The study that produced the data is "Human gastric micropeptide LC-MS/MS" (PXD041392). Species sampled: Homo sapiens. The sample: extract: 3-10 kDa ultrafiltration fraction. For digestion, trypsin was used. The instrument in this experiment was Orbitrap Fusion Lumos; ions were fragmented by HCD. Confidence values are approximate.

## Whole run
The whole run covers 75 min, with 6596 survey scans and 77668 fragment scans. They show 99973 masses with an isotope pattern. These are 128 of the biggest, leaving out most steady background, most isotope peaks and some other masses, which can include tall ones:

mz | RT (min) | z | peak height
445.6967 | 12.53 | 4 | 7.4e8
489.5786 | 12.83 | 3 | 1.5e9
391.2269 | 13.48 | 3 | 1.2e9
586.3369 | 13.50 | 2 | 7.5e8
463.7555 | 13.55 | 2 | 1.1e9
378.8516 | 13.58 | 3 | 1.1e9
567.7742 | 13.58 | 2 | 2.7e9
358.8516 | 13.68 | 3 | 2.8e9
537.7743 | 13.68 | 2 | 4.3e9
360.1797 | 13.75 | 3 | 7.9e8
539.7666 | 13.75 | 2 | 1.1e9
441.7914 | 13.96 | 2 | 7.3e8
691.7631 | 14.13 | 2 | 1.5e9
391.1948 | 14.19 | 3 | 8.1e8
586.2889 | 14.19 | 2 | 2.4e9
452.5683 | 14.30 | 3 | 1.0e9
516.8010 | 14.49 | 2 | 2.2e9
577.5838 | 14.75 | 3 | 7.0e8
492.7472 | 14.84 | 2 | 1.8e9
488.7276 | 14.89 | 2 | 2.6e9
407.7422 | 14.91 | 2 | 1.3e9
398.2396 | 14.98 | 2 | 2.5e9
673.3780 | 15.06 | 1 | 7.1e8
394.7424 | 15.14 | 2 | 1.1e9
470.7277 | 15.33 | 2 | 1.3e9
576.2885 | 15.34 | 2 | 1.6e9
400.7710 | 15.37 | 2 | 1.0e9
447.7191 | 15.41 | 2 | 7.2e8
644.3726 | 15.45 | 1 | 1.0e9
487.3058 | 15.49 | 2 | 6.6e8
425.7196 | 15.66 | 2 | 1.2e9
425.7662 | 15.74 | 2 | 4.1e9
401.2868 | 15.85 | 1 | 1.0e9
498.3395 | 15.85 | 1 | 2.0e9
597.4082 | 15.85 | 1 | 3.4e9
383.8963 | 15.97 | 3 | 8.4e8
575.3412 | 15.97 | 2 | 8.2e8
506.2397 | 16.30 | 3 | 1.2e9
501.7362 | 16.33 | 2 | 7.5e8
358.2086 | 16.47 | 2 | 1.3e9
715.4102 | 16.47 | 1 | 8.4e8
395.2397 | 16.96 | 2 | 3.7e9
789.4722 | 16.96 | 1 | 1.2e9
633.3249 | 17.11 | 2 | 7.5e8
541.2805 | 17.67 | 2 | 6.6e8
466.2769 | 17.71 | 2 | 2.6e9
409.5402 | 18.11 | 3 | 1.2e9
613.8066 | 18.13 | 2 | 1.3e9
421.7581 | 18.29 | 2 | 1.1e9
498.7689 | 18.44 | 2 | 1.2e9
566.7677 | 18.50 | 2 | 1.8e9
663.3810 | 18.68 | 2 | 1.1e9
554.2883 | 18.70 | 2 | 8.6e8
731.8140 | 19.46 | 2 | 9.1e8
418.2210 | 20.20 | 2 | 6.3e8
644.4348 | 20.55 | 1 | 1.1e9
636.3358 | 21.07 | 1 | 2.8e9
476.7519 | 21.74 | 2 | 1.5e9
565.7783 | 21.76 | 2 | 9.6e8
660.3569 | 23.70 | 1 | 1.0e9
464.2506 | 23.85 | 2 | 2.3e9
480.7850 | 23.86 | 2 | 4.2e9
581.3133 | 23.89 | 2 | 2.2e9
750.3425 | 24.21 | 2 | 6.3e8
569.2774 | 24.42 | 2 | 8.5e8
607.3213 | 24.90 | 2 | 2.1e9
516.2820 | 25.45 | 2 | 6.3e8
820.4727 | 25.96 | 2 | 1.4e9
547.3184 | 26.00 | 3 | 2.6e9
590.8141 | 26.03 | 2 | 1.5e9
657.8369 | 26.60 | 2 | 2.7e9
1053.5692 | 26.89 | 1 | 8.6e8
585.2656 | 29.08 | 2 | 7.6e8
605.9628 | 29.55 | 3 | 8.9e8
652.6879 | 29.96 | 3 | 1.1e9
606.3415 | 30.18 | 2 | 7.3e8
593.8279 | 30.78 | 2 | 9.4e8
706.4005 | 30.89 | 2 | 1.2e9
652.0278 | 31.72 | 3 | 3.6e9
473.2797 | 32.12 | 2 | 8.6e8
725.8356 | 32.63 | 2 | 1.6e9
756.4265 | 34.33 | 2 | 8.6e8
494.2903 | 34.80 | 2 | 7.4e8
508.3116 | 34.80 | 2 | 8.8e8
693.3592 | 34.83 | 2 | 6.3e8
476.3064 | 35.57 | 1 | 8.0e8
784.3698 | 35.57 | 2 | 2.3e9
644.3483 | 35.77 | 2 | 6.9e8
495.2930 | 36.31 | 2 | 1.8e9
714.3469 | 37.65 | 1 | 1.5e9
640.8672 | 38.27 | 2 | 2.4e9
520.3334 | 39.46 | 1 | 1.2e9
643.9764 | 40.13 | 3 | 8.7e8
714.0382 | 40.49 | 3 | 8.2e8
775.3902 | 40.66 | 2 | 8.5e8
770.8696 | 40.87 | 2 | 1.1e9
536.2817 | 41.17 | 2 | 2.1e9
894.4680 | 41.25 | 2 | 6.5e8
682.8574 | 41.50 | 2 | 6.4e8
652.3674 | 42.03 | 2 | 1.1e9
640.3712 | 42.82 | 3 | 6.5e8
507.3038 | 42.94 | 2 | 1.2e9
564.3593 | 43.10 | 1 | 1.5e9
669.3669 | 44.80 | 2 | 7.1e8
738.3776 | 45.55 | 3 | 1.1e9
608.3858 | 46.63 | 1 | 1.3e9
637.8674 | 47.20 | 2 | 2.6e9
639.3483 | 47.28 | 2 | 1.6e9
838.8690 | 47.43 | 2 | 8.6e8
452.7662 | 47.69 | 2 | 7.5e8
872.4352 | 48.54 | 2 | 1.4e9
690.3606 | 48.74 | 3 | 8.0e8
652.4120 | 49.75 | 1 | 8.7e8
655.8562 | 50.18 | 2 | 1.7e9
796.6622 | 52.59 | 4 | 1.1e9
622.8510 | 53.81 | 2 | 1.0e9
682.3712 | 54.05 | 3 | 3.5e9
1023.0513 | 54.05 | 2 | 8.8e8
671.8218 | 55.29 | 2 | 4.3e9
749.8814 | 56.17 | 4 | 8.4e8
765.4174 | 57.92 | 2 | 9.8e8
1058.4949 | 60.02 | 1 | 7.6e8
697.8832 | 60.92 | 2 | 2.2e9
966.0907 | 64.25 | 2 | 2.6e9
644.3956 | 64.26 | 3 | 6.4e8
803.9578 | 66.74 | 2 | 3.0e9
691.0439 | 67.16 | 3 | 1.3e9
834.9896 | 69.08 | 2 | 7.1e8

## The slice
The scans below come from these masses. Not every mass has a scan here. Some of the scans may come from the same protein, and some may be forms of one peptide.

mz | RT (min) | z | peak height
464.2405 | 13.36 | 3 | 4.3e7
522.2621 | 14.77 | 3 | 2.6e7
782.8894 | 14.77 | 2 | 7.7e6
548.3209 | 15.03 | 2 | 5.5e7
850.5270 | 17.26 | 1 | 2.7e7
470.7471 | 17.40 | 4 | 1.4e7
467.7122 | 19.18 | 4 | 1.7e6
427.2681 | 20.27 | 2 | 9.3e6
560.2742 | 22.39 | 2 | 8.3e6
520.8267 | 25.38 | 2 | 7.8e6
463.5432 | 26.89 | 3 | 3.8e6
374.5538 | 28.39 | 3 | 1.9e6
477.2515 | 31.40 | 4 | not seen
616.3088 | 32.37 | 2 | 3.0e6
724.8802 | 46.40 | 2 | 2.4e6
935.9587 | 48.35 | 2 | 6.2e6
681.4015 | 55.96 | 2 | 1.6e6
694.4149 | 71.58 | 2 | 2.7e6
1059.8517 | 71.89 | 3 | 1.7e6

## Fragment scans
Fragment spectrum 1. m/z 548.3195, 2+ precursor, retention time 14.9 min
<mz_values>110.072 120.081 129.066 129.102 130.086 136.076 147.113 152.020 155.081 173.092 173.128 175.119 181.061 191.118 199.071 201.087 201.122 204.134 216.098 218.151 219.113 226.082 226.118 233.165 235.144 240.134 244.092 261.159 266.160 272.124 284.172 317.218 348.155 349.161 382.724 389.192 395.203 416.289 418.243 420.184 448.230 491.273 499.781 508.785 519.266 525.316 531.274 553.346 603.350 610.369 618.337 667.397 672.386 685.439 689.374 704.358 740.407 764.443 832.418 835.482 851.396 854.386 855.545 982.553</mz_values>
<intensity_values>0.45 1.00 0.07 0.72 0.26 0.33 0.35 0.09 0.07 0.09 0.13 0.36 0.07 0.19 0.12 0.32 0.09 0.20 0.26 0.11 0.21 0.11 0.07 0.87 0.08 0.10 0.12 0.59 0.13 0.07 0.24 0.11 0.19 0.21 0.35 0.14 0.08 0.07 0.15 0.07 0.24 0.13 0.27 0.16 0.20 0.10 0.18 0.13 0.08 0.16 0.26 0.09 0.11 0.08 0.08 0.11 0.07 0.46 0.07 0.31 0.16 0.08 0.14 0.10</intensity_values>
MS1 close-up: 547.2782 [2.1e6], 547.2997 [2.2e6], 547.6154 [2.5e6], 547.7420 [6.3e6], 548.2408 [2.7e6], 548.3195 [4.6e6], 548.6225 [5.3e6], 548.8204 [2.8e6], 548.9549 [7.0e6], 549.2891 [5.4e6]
Leading candidate: IFAPNHVVAK (very high)
Peaks accounted for:
  147.113 y(1)
  218.151 y(2)
  317.218 y(3)
  416.289 y(4)
  553.346 y(5)
  667.397 y(6)
  764.443 y(7)
  382.724 y(7)(2+)
  835.482 y(8)
  418.243 y(8)(2+)
  982.553 y(9)
  261.159 b(2)
  129.102 y(1)-H2O
  130.086 y(1)-NH3
  201.122 y(2)-NH3
  233.165 a(2)
  191.118 int. FA-CO
  219.113 int. FA
  349.161 int. PNH
  448.230 int. PNHV
  618.337 int. PNHVVA
  110.072 Imm-H
  120.081 Imm-F

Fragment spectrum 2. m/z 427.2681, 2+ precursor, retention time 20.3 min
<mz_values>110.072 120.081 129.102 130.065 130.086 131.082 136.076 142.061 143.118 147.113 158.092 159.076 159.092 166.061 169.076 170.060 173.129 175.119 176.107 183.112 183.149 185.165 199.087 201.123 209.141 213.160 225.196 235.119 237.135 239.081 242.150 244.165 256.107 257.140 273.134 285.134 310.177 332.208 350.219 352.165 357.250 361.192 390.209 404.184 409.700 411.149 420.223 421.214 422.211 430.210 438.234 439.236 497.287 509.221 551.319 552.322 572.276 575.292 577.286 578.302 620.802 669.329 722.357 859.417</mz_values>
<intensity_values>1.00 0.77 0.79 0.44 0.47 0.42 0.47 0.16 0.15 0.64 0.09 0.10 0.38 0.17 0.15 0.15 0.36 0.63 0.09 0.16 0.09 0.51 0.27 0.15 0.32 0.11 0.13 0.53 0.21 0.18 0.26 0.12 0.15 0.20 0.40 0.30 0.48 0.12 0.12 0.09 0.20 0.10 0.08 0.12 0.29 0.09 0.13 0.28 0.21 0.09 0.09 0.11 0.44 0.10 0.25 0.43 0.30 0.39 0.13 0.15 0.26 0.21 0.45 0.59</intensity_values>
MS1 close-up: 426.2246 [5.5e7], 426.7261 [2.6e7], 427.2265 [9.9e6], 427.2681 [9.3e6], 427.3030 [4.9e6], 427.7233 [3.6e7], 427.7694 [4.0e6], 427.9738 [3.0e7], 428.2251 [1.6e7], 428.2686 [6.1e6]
Leading candidate: HVLFPLK (high)
Peaks accounted for:
  147.113 y(1)
  357.250 y(3)
  237.135 b(2)
  350.219 b(3)
  497.287 b(4)
  129.102 y(1)-H2O
  130.086 y(1)-NH3
  332.208 b(3)-H2O
  209.141 a(2)
  110.072 Imm-H
  120.081 Imm-F
Likely co-fragmented peptide: VLSAPPHFHFGQTNR, 4+, precursor 427.72. Ions: y(1) 175.119, b(2) 213.160, y(3) 390.209, y(5) 575.292, y(6) 722.357, y(7) 859.417

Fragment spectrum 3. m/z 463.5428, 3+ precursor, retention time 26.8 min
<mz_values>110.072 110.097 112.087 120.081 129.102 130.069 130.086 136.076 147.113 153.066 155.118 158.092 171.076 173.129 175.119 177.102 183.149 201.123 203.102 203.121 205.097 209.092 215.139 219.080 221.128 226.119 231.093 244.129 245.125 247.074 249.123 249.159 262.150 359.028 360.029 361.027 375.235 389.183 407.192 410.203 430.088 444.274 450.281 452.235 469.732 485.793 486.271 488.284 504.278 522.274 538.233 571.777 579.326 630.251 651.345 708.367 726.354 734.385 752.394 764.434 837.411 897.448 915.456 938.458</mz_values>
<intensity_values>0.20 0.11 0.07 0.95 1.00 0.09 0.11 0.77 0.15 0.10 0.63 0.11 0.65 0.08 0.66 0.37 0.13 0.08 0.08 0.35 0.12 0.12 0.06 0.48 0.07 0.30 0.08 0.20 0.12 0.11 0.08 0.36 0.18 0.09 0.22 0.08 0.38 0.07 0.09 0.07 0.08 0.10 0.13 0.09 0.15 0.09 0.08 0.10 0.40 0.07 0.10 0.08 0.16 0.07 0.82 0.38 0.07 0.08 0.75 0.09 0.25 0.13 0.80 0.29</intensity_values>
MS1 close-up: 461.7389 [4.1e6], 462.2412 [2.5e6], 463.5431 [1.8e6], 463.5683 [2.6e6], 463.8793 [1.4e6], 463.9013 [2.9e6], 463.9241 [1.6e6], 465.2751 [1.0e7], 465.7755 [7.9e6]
Leading candidate: DMGFTEEEFKR (very high)
Peaks accounted for:
  175.119 y(1)
  450.281 y(3)
  579.326 y(4)
  708.367 y(5)
  837.411 y(6)
  938.458 y(7)
  469.732 y(7)(2+)
  571.777 y(9)(2+)
  247.074 b(2)
  158.092 y(1)-NH3
  410.203 y(6)-H2O(2+)
  219.080 a(2)
  112.087 Imm-R-NH3
  120.081 Imm-F

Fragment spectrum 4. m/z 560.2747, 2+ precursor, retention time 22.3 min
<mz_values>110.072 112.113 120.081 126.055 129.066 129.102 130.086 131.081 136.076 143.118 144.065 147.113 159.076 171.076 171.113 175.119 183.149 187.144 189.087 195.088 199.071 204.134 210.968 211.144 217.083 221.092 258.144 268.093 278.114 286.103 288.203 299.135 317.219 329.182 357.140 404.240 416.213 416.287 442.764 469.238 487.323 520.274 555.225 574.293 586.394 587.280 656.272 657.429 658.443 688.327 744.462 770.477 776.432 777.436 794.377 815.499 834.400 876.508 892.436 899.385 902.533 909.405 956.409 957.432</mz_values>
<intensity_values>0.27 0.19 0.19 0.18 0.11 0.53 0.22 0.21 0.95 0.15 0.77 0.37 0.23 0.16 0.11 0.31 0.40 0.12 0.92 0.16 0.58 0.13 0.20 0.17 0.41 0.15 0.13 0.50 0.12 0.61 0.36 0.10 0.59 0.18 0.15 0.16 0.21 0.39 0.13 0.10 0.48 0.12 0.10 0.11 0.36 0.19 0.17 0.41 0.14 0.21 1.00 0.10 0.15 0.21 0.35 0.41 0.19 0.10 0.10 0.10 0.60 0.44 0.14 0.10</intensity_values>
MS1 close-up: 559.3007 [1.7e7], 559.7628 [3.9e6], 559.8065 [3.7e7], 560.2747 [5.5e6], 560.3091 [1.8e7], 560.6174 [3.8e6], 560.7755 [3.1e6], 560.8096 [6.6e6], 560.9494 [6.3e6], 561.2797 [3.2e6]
Leading candidate: [Delta:H(2)C(2)]-IADGYEQAAR (very low)
Peaks accounted for:
  175.119 y(1)
  574.293 y(5)
  794.377 y(7)
  909.405 y(8)
  211.144 b(2)
  112.113 a(1)
  183.149 a(2)
  136.076 Imm-Y

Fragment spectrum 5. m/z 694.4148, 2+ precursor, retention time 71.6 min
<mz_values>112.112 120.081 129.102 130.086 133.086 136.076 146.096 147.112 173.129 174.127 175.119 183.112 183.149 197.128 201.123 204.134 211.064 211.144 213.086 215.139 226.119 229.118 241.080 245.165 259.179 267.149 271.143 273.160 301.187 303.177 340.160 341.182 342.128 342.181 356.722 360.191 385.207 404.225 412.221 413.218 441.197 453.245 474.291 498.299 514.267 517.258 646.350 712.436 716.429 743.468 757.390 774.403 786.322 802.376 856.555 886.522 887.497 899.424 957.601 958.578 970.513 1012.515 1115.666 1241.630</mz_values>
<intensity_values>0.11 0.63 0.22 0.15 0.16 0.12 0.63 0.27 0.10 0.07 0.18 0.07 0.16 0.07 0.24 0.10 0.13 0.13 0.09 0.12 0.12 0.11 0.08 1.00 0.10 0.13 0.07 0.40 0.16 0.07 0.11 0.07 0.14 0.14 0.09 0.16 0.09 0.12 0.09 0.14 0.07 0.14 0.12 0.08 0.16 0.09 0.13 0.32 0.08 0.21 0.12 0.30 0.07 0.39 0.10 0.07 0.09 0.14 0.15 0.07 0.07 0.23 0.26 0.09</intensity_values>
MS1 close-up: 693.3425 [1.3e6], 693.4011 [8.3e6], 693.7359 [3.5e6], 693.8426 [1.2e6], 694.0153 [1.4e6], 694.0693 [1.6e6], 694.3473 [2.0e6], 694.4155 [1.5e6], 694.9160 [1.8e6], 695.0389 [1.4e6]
Leading candidate: [Delta:H(2)C(2)]-VFSATLGLVDIVK (high)
Peaks accounted for:
  147.112 y(1)
  474.291 y(4)
  743.468 y(7)
  856.555 y(8)
  957.601 y(9)
  1115.666 y(11)
  273.160 b(2)
  360.191 b(3)
  129.102 y(1)-H2O
  130.086 y(1)-NH3
  342.181 b(3)-H2O
  413.218 b(4)-H2O
  514.267 b(5)-H2O
  245.165 a(2)
  385.207 int. GLVD
  120.081 Imm-F

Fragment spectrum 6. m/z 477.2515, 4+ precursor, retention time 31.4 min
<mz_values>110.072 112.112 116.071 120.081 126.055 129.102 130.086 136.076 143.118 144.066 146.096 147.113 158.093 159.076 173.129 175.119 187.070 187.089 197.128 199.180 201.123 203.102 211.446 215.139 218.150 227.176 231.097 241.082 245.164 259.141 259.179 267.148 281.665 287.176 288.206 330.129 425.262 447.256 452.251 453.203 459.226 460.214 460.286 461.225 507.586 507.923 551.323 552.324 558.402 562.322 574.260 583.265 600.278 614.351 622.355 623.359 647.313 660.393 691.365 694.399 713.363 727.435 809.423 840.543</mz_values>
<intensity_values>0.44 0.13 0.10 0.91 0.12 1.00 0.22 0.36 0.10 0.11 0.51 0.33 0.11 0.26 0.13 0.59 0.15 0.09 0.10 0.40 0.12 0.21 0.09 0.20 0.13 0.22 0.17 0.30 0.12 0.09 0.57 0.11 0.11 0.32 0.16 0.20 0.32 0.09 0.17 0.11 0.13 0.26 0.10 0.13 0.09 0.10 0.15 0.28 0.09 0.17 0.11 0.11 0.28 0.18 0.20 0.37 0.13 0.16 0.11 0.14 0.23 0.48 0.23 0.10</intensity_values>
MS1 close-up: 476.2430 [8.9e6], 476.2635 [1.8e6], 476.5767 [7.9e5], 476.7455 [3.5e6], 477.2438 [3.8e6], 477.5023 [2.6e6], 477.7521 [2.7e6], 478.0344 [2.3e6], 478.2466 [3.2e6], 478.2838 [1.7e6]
Leading candidate: [Delta:H(2)C(2)]-IFVGGIKEDTEEHHLR (low); alternatively [Delta:H(2)C(2)]-LFVGGIKEDTEEHHLR (low)
Leucine and isoleucine cannot be told apart here.
Fragments explained for the first candidate:
  175.119 y(1)
  288.206 y(2)
  425.262 y(3)
  562.322 y(4)
  281.665 y(4)(2+)
  691.365 y(5)
  461.225 y(7)(2+)
  583.265 y(9)(2+)
  647.313 y(10)(2+)
  507.586 y(13)(3+)
  287.176 b(2)
  158.093 y(1)-NH3
  574.260 y(9)-H2O(2+)
  112.112 a(1)
  259.179 a(2)
  110.072 Imm-H
  120.081 Imm-F
  507.923 y(13)(3+) iso1

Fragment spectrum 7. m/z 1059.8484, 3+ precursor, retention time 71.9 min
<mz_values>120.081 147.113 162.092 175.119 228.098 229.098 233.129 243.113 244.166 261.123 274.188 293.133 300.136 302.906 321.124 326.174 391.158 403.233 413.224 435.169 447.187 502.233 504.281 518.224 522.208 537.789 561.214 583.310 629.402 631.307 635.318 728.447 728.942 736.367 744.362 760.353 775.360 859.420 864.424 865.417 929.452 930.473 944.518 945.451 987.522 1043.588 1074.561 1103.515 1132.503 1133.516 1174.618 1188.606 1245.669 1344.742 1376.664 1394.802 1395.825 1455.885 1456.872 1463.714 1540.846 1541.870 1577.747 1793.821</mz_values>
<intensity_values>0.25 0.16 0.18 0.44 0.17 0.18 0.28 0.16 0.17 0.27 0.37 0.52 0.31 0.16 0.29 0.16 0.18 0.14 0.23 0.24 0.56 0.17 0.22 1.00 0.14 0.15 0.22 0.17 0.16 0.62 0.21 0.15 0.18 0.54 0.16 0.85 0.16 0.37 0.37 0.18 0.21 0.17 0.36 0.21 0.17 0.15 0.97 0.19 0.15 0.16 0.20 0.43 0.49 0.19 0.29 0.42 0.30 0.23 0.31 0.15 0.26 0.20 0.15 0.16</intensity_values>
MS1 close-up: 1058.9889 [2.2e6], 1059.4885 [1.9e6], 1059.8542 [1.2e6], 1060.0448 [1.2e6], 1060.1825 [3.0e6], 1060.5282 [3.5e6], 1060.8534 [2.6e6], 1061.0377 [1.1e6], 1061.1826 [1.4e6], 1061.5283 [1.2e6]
Leading candidate: [Acetyl]-AFADALEVIPMALSENSGMNPIQTMTEVR (high)
Peaks accounted for:
  175.119 y(1)
  274.188 y(2)
  403.233 y(3)
  504.281 y(4)
  635.318 y(5)
  736.367 y(6)
  864.424 y(7)
  1074.561 y(9)
  537.789 y(9)(2+)
  1188.606 y(10)
  1376.664 y(12)
  1463.714 y(13)
  1577.747 y(14)
  1793.821 y(16)
  1103.515 y(20)(2+)
  261.123 b(2)
  447.187 b(4)
  518.224 b(5)
  631.307 b(6)
  760.353 b(7)
  859.420 b(8)
  945.451 y(17)-NH3(2+)
  243.113 b(2)-H2O
  233.129 a(2)
  300.136 int. PMA
  413.224 int. IPMA
  120.081 Imm-F

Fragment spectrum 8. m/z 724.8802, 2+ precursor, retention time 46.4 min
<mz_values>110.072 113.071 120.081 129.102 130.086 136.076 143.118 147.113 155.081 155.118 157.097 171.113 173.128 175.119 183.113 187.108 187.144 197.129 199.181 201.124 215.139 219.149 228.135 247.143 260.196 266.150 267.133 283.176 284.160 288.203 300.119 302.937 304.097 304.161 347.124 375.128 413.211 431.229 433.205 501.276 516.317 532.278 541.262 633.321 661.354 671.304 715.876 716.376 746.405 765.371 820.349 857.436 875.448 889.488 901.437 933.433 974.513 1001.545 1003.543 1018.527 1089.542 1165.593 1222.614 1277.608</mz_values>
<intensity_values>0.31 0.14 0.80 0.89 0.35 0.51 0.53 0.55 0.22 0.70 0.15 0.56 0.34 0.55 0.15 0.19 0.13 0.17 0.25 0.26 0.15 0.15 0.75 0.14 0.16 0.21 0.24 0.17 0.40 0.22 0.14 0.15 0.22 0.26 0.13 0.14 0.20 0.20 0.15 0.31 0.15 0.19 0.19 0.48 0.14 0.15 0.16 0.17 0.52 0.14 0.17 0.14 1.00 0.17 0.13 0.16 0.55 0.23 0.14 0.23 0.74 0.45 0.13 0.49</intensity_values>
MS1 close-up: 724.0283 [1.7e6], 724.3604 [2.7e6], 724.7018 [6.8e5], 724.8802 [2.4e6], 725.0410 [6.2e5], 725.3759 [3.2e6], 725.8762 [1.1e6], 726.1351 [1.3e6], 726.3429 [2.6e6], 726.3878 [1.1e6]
Leading candidate: [Delta:H(2)C(2)]-EKFEEMIQQIK (high)
Peaks accounted for:
  147.113 y(1)
  260.196 y(2)
  516.317 y(4)
  889.488 y(7)
  1018.527 y(8)
  1165.593 y(9)
  284.160 b(2)
  431.229 b(3)
  820.349 b(6)
  933.433 b(7)
  129.102 y(1)-H2O
  130.086 y(1)-NH3
  266.150 b(2)-H2O
  267.133 b(2)-NH3
  413.211 b(3)-H2O
  671.304 b(5)-H2O
  715.876 prec-H2O(2+)
  716.376 prec-NH3(2+)
  120.081 Imm-F

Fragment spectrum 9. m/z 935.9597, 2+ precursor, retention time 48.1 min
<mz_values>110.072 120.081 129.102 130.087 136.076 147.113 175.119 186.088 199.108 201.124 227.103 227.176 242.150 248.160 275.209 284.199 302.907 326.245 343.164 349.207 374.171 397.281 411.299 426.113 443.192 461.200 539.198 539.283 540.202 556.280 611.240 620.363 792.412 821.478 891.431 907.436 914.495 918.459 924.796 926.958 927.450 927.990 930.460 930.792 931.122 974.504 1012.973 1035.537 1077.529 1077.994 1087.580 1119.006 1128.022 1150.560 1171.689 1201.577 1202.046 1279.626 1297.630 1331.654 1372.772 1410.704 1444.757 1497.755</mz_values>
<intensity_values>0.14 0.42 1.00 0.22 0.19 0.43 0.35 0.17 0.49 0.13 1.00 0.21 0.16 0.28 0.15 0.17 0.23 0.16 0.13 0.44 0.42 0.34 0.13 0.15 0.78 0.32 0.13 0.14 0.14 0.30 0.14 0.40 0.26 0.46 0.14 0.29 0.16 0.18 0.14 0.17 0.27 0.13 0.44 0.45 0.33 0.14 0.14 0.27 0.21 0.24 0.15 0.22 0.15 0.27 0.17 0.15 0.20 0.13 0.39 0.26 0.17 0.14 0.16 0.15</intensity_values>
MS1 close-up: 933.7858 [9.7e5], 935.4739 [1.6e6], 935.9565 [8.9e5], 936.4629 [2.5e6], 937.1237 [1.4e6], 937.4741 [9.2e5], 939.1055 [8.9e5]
Leading candidate: [Delta:H(2)C(2)]-EAFSLFDKDGDGTITTK (high)
Peaks accounted for:
  147.113 y(1)
  248.160 y(2)
  349.207 y(3)
  620.363 y(6)
  792.412 y(8)
  907.436 y(9)
  1035.537 y(10)
  1150.560 y(11)
  1297.630 y(12)
  1410.704 y(13)
  1497.755 y(14)
  227.103 b(2)
  374.171 b(3)
  461.200 b(4)
  129.102 y(1)-H2O
  130.087 y(1)-NH3
  1279.626 y(12)-H2O
  443.192 b(4)-H2O
  556.280 b(5)-H2O
  199.108 a(2)
  926.958 prec-H2O(2+)
  927.450 prec-NH3(2+)
  201.124 int. SL
  120.081 Imm-F

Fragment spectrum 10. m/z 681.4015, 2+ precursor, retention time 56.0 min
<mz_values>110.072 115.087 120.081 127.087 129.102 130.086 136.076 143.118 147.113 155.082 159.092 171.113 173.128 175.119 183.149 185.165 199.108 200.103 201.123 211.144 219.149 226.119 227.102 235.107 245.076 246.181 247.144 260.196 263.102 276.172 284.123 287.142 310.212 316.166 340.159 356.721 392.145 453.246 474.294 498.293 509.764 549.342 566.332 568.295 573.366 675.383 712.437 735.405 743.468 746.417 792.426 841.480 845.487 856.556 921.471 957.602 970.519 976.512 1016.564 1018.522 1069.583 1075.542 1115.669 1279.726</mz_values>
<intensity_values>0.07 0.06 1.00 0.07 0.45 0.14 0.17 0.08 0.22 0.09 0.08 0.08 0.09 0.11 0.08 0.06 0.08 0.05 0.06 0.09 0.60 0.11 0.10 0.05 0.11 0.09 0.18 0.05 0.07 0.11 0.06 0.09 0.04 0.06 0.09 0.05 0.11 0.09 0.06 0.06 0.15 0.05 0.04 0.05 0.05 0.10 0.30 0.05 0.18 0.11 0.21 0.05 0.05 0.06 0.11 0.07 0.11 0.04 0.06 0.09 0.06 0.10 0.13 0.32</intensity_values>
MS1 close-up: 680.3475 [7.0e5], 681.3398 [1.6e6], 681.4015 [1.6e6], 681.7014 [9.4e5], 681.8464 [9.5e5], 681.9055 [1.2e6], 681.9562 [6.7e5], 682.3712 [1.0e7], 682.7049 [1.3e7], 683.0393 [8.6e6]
Compared with scan 5, the neutral mass is about 26.03 Da lighter. Shared peaks include scan 5's y(1), y(4), y(7), y(8), y(9) and y(11).
Leading candidate: VFSATLGLVDIVK (high)
Peaks accounted for:
  147.113 y(1)
  246.181 y(2)
  474.294 y(4)
  573.366 y(5)
  743.468 y(7)
  856.556 y(8)
  957.602 y(9)
  1115.669 y(11)
  247.144 b(2)
  129.102 y(1)-H2O
  130.086 y(1)-NH3
  549.342 y(11)-H2O(2+)
  316.166 b(3)-H2O
  219.149 a(2)
  120.081 Imm-F
Likely co-fragmented peptide: VFDEFKPLVEEPQNLIK, 3+, precursor 682.37. Ions: y(2) 260.196, y(6) 712.437, y(7) 841.480, y(8) 970.519, b(8) 976.512, y(11) 1279.726

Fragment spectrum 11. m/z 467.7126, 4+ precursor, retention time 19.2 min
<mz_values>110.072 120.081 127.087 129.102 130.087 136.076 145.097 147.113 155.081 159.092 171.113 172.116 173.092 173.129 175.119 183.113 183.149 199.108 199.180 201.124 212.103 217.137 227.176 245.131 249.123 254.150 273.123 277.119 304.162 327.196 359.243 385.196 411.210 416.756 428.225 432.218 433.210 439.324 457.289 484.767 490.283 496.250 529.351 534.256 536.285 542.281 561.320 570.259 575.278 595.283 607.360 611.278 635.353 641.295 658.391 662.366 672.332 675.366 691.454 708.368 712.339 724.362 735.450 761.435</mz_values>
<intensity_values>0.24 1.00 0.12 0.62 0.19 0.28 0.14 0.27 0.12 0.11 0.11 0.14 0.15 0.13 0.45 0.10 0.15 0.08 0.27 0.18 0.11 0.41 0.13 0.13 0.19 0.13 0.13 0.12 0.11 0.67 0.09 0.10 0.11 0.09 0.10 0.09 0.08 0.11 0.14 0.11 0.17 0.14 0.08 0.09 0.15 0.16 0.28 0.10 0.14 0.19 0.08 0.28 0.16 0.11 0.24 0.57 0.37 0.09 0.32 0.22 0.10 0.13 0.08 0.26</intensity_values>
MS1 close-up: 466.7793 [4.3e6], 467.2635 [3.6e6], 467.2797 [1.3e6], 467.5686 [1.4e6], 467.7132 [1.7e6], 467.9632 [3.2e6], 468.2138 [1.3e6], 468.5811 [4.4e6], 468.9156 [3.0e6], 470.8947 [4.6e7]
Leading candidate: KFEEFQTDMAAHEER (very high)
Peaks accounted for:
  175.119 y(1)
  304.162 y(2)
  433.210 y(3)
  570.259 y(4)
  641.295 y(5)
  712.339 y(6)
  534.256 b(4)
  277.119 y(4)-NH3(2+)
  110.072 Imm-H
  120.081 Imm-F
Likely co-fragmented peptide: GIHVEVPPAEAER, 3+, precursor 468.58. Ions: b(2) 171.113, b(5) 536.285, y(5) 575.278, b(6) 635.353, y(6) 672.332

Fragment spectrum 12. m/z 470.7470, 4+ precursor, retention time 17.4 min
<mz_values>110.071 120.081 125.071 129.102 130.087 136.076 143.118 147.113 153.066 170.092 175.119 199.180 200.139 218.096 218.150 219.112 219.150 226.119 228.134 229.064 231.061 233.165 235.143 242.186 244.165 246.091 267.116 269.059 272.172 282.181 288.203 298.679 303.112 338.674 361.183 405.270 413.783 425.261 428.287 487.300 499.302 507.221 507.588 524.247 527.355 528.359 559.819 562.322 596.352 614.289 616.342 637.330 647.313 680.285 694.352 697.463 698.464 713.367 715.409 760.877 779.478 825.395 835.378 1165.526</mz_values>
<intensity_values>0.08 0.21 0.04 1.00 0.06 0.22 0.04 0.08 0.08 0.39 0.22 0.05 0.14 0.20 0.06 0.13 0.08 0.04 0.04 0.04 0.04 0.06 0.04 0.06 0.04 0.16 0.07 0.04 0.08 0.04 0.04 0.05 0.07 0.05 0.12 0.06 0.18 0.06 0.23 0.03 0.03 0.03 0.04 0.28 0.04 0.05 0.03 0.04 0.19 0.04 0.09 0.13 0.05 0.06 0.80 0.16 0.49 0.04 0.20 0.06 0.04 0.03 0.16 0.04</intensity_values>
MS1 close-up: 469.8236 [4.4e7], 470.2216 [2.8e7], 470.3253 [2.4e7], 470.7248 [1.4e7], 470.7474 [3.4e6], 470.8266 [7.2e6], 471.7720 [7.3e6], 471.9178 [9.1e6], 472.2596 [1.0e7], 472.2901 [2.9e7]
Leading candidate: IFVGGIKEDTEEHHLR (low); alternatively LFVGGIKEDTEEHHLR (low)
Leucine and isoleucine cannot be told apart here.
Fragments explained for the first candidate:
  175.119 y(1)
  288.203 y(2)
  425.261 y(3)
  562.322 y(4)
  1165.526 y(9)
  647.313 y(10)(2+)
  760.877 y(13)(2+)
  507.588 y(13)(3+)
  233.165 a(2)
  110.071 Imm-H
  120.081 Imm-F
Likely co-fragmented peptide: NMGLYGER, 2+, precursor 470.22. Ions: b(2) 246.091, b(3) 303.112, y(3) 361.183, y(4) 524.247, y(5) 637.330, y(6) 694.352, y(7) 825.395

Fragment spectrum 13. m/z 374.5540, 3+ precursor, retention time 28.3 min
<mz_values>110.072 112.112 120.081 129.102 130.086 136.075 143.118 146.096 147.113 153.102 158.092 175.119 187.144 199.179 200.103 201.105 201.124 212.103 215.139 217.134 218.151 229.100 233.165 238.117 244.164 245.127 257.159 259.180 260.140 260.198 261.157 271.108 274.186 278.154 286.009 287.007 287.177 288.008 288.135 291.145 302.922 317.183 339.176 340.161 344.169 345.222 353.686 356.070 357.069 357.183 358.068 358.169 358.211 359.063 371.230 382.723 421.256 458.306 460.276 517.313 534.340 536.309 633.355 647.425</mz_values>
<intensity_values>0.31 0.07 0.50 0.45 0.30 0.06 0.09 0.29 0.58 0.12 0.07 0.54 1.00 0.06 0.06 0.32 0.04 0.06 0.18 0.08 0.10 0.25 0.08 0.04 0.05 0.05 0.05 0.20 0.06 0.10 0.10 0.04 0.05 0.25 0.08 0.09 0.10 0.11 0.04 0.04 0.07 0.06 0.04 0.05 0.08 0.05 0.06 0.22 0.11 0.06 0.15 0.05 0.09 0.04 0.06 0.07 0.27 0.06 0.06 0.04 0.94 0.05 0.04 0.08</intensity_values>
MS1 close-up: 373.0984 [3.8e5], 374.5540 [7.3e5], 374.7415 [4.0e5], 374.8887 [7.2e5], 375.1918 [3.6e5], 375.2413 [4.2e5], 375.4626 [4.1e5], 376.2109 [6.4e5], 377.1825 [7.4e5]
Against scan 1, this peptide measures about 26.02 Da heavier. Shared peaks include scan 1's y(1), y(2) and y(7)(2+). Shifted by that mass: scan 1's b(2) to 287.177.
Leading candidate: [Delta:H(2)C(2)]-IFAPNHVVAK (moderate); alternatively LYRTAWIAK (very low)
More than one peptide fits the precursor and some of the fragments.
Fragments explained for the first candidate:
  147.113 y(1)
  218.151 y(2)
  382.723 y(7)(2+)
  287.177 b(2)
  358.211 b(3)
  353.686 b(6)(2+)
  129.102 y(1)-H2O
  130.086 y(1)-NH3
  201.124 y(2)-NH3
  112.112 a(1)
  259.180 a(2)
  110.072 Imm-H
  120.081 Imm-F

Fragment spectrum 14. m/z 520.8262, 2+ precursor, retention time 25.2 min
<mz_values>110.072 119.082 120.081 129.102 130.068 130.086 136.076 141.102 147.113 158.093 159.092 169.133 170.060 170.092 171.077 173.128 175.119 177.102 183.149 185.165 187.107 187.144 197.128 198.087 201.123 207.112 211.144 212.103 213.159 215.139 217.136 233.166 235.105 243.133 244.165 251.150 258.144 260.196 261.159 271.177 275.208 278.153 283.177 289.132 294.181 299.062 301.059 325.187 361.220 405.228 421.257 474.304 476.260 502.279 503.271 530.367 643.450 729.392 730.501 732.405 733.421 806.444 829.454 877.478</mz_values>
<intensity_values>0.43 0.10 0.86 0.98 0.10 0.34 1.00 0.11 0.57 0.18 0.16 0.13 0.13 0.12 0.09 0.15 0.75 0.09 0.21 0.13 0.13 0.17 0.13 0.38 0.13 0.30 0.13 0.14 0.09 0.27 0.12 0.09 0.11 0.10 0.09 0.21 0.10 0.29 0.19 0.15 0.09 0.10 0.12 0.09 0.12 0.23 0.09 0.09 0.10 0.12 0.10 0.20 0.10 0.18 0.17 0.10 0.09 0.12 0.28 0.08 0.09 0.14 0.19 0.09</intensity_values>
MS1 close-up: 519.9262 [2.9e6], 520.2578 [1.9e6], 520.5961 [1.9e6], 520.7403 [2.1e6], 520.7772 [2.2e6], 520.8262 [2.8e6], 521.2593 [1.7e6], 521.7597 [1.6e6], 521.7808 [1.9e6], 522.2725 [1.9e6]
Leading candidate: [Delta:H(2)C(2)]-NGLSLAALKK (very low)
Peaks accounted for:
  147.113 y(1)
  275.208 y(2)
  530.367 y(5)
  643.450 y(6)
  198.087 b(2)
  129.102 y(1)-H2O
  130.086 y(1)-NH3
  170.092 a(2)
  283.177 a(3)

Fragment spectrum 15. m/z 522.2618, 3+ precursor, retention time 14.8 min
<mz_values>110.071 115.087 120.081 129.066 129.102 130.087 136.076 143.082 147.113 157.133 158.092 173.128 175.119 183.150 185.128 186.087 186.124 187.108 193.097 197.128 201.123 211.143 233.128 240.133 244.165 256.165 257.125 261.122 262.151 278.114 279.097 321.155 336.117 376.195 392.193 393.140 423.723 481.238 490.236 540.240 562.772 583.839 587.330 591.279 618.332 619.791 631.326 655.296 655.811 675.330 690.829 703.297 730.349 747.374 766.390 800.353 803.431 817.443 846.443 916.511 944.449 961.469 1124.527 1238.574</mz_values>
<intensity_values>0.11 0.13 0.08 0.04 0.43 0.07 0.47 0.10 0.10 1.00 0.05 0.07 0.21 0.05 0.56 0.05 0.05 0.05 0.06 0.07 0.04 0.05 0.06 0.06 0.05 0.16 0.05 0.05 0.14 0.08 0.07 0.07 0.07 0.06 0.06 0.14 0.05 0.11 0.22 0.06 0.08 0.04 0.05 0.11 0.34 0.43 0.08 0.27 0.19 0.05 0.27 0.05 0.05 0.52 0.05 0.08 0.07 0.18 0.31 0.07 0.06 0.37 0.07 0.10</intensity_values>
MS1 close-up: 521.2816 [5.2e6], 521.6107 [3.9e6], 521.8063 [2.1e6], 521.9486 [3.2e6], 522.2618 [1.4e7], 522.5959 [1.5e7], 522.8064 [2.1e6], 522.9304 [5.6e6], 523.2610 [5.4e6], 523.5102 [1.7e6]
Leading candidate: ALAAGGYDVEKNNSR (very high)
Peaks accounted for:
  175.119 y(1)
  262.151 y(2)
  376.195 y(3)
  490.236 y(4)
  618.332 y(5)
  747.374 y(6)
  846.443 y(7)
  423.723 y(7)(2+)
  961.469 y(8)
  481.238 y(8)(2+)
  1124.527 y(9)
  562.772 y(9)(2+)
  591.279 y(10)(2+)
  1238.574 y(11)
  619.791 y(11)(2+)
  690.829 y(13)(2+)
  185.128 b(2)
  256.165 b(3)
  158.092 y(1)-NH3
  730.349 y(6)-NH3
  944.449 y(8)-NH3
  157.133 a(2)
  115.087 int. AA-CO
  129.066 int. AG
  143.082 int. AA
  186.087 int. AGG
  257.125 int. AAGG
  278.114 int. GGY
  279.097 int. YD
  336.117 int. GYD
  393.140 int. GGYD
  136.076 Imm-Y

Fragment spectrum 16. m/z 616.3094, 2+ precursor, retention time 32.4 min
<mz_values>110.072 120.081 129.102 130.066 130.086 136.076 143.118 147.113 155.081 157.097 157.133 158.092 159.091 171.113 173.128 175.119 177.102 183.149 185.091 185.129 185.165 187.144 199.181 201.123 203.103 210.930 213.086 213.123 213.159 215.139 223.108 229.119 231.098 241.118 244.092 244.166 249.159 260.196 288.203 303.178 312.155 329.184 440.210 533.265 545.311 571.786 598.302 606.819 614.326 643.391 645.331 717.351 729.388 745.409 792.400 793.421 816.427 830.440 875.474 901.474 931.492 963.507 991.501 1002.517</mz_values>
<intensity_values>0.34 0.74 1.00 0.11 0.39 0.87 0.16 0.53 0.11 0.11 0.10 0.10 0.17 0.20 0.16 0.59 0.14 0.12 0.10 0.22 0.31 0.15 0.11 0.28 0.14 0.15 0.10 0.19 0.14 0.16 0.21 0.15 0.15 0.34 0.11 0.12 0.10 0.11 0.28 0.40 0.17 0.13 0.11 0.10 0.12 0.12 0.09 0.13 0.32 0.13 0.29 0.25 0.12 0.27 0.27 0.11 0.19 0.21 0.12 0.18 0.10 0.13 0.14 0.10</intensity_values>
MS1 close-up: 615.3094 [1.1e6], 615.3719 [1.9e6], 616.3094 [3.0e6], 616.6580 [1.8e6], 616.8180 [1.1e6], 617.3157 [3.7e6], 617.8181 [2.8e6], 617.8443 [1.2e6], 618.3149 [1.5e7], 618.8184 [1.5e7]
Leading candidate: [Delta:H(2)C(2)]-VDAQFGGIDQR (high)
Peaks accounted for:
  175.119 y(1)
  303.178 y(2)
  645.331 y(6)
  792.400 y(7)
  991.501 y(9)
  241.118 b(2)
  312.155 b(3)
  440.210 b(4)
  158.092 y(1)-NH3
  223.108 b(2)-H2O
  213.123 a(2)
  120.081 Imm-F

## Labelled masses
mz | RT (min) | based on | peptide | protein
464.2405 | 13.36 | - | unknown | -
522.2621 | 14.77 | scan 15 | ALAAGGYDVEKNNSR | H1-5
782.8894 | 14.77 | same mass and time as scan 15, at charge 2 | ALAAGGYDVEKNNSR | H1-5
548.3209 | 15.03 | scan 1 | IFAPNHVVAK | RPL18A
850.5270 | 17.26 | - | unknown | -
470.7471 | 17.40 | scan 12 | IFVGGIKEDTEEHHLR (I or L uncertain) | HNRNPA2B1 (or a close relative)
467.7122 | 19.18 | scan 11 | KFEEFQTDMAAHEER | SPTAN1
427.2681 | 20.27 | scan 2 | HVLFPLK | YARS1
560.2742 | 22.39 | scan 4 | [Delta:H(2)C(2)]-IADGYEQAAR (only a guess) | CCT5, if the peptide is right
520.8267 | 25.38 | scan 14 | [Delta:H(2)C(2)]-NGLSLAALKK (only a guess) | H1-5, if the peptide is right
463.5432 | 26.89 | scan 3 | DMGFTEEEFKR | ADA
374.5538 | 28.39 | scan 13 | [Delta:H(2)C(2)]-IFAPNHVVAK (uncertain) | RPL18A, if the peptide is right
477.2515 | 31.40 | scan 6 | [Delta:H(2)C(2)]-IFVGGIKEDTEEHHLR (I or L uncertain) | HNRNPA2B1 (or a close relative)
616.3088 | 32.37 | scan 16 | [Delta:H(2)C(2)]-VDAQFGGIDQR | YARS1
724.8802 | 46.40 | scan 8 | [Delta:H(2)C(2)]-EKFEEMIQQIK | CCT5
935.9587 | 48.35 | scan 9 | [Delta:H(2)C(2)]-EAFSLFDKDGDGTITTK | CALM1
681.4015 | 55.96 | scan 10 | VFSATLGLVDIVK | PARP1
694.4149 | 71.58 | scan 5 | [Delta:H(2)C(2)]-VFSATLGLVDIVK | PARP1
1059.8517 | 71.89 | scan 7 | [Acetyl]-AFADALEVIPMALSENSGMNPIQTMTEVR | CCT5

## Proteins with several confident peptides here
- Scans 2 and 16: 2 peptides of Tyrosine--tRNA ligase, cytoplasmic (YARS1, P54577). These scans cover residues 179-189 and 266-272 of its 528 residues.
- Scans 7 and 8: 2 peptides of T-complex protein 1 subunit epsilon (CCT5, P48643). These scans cover residues 283-293 and 450-478 of its 541 residues. Scan 4 may belong here too.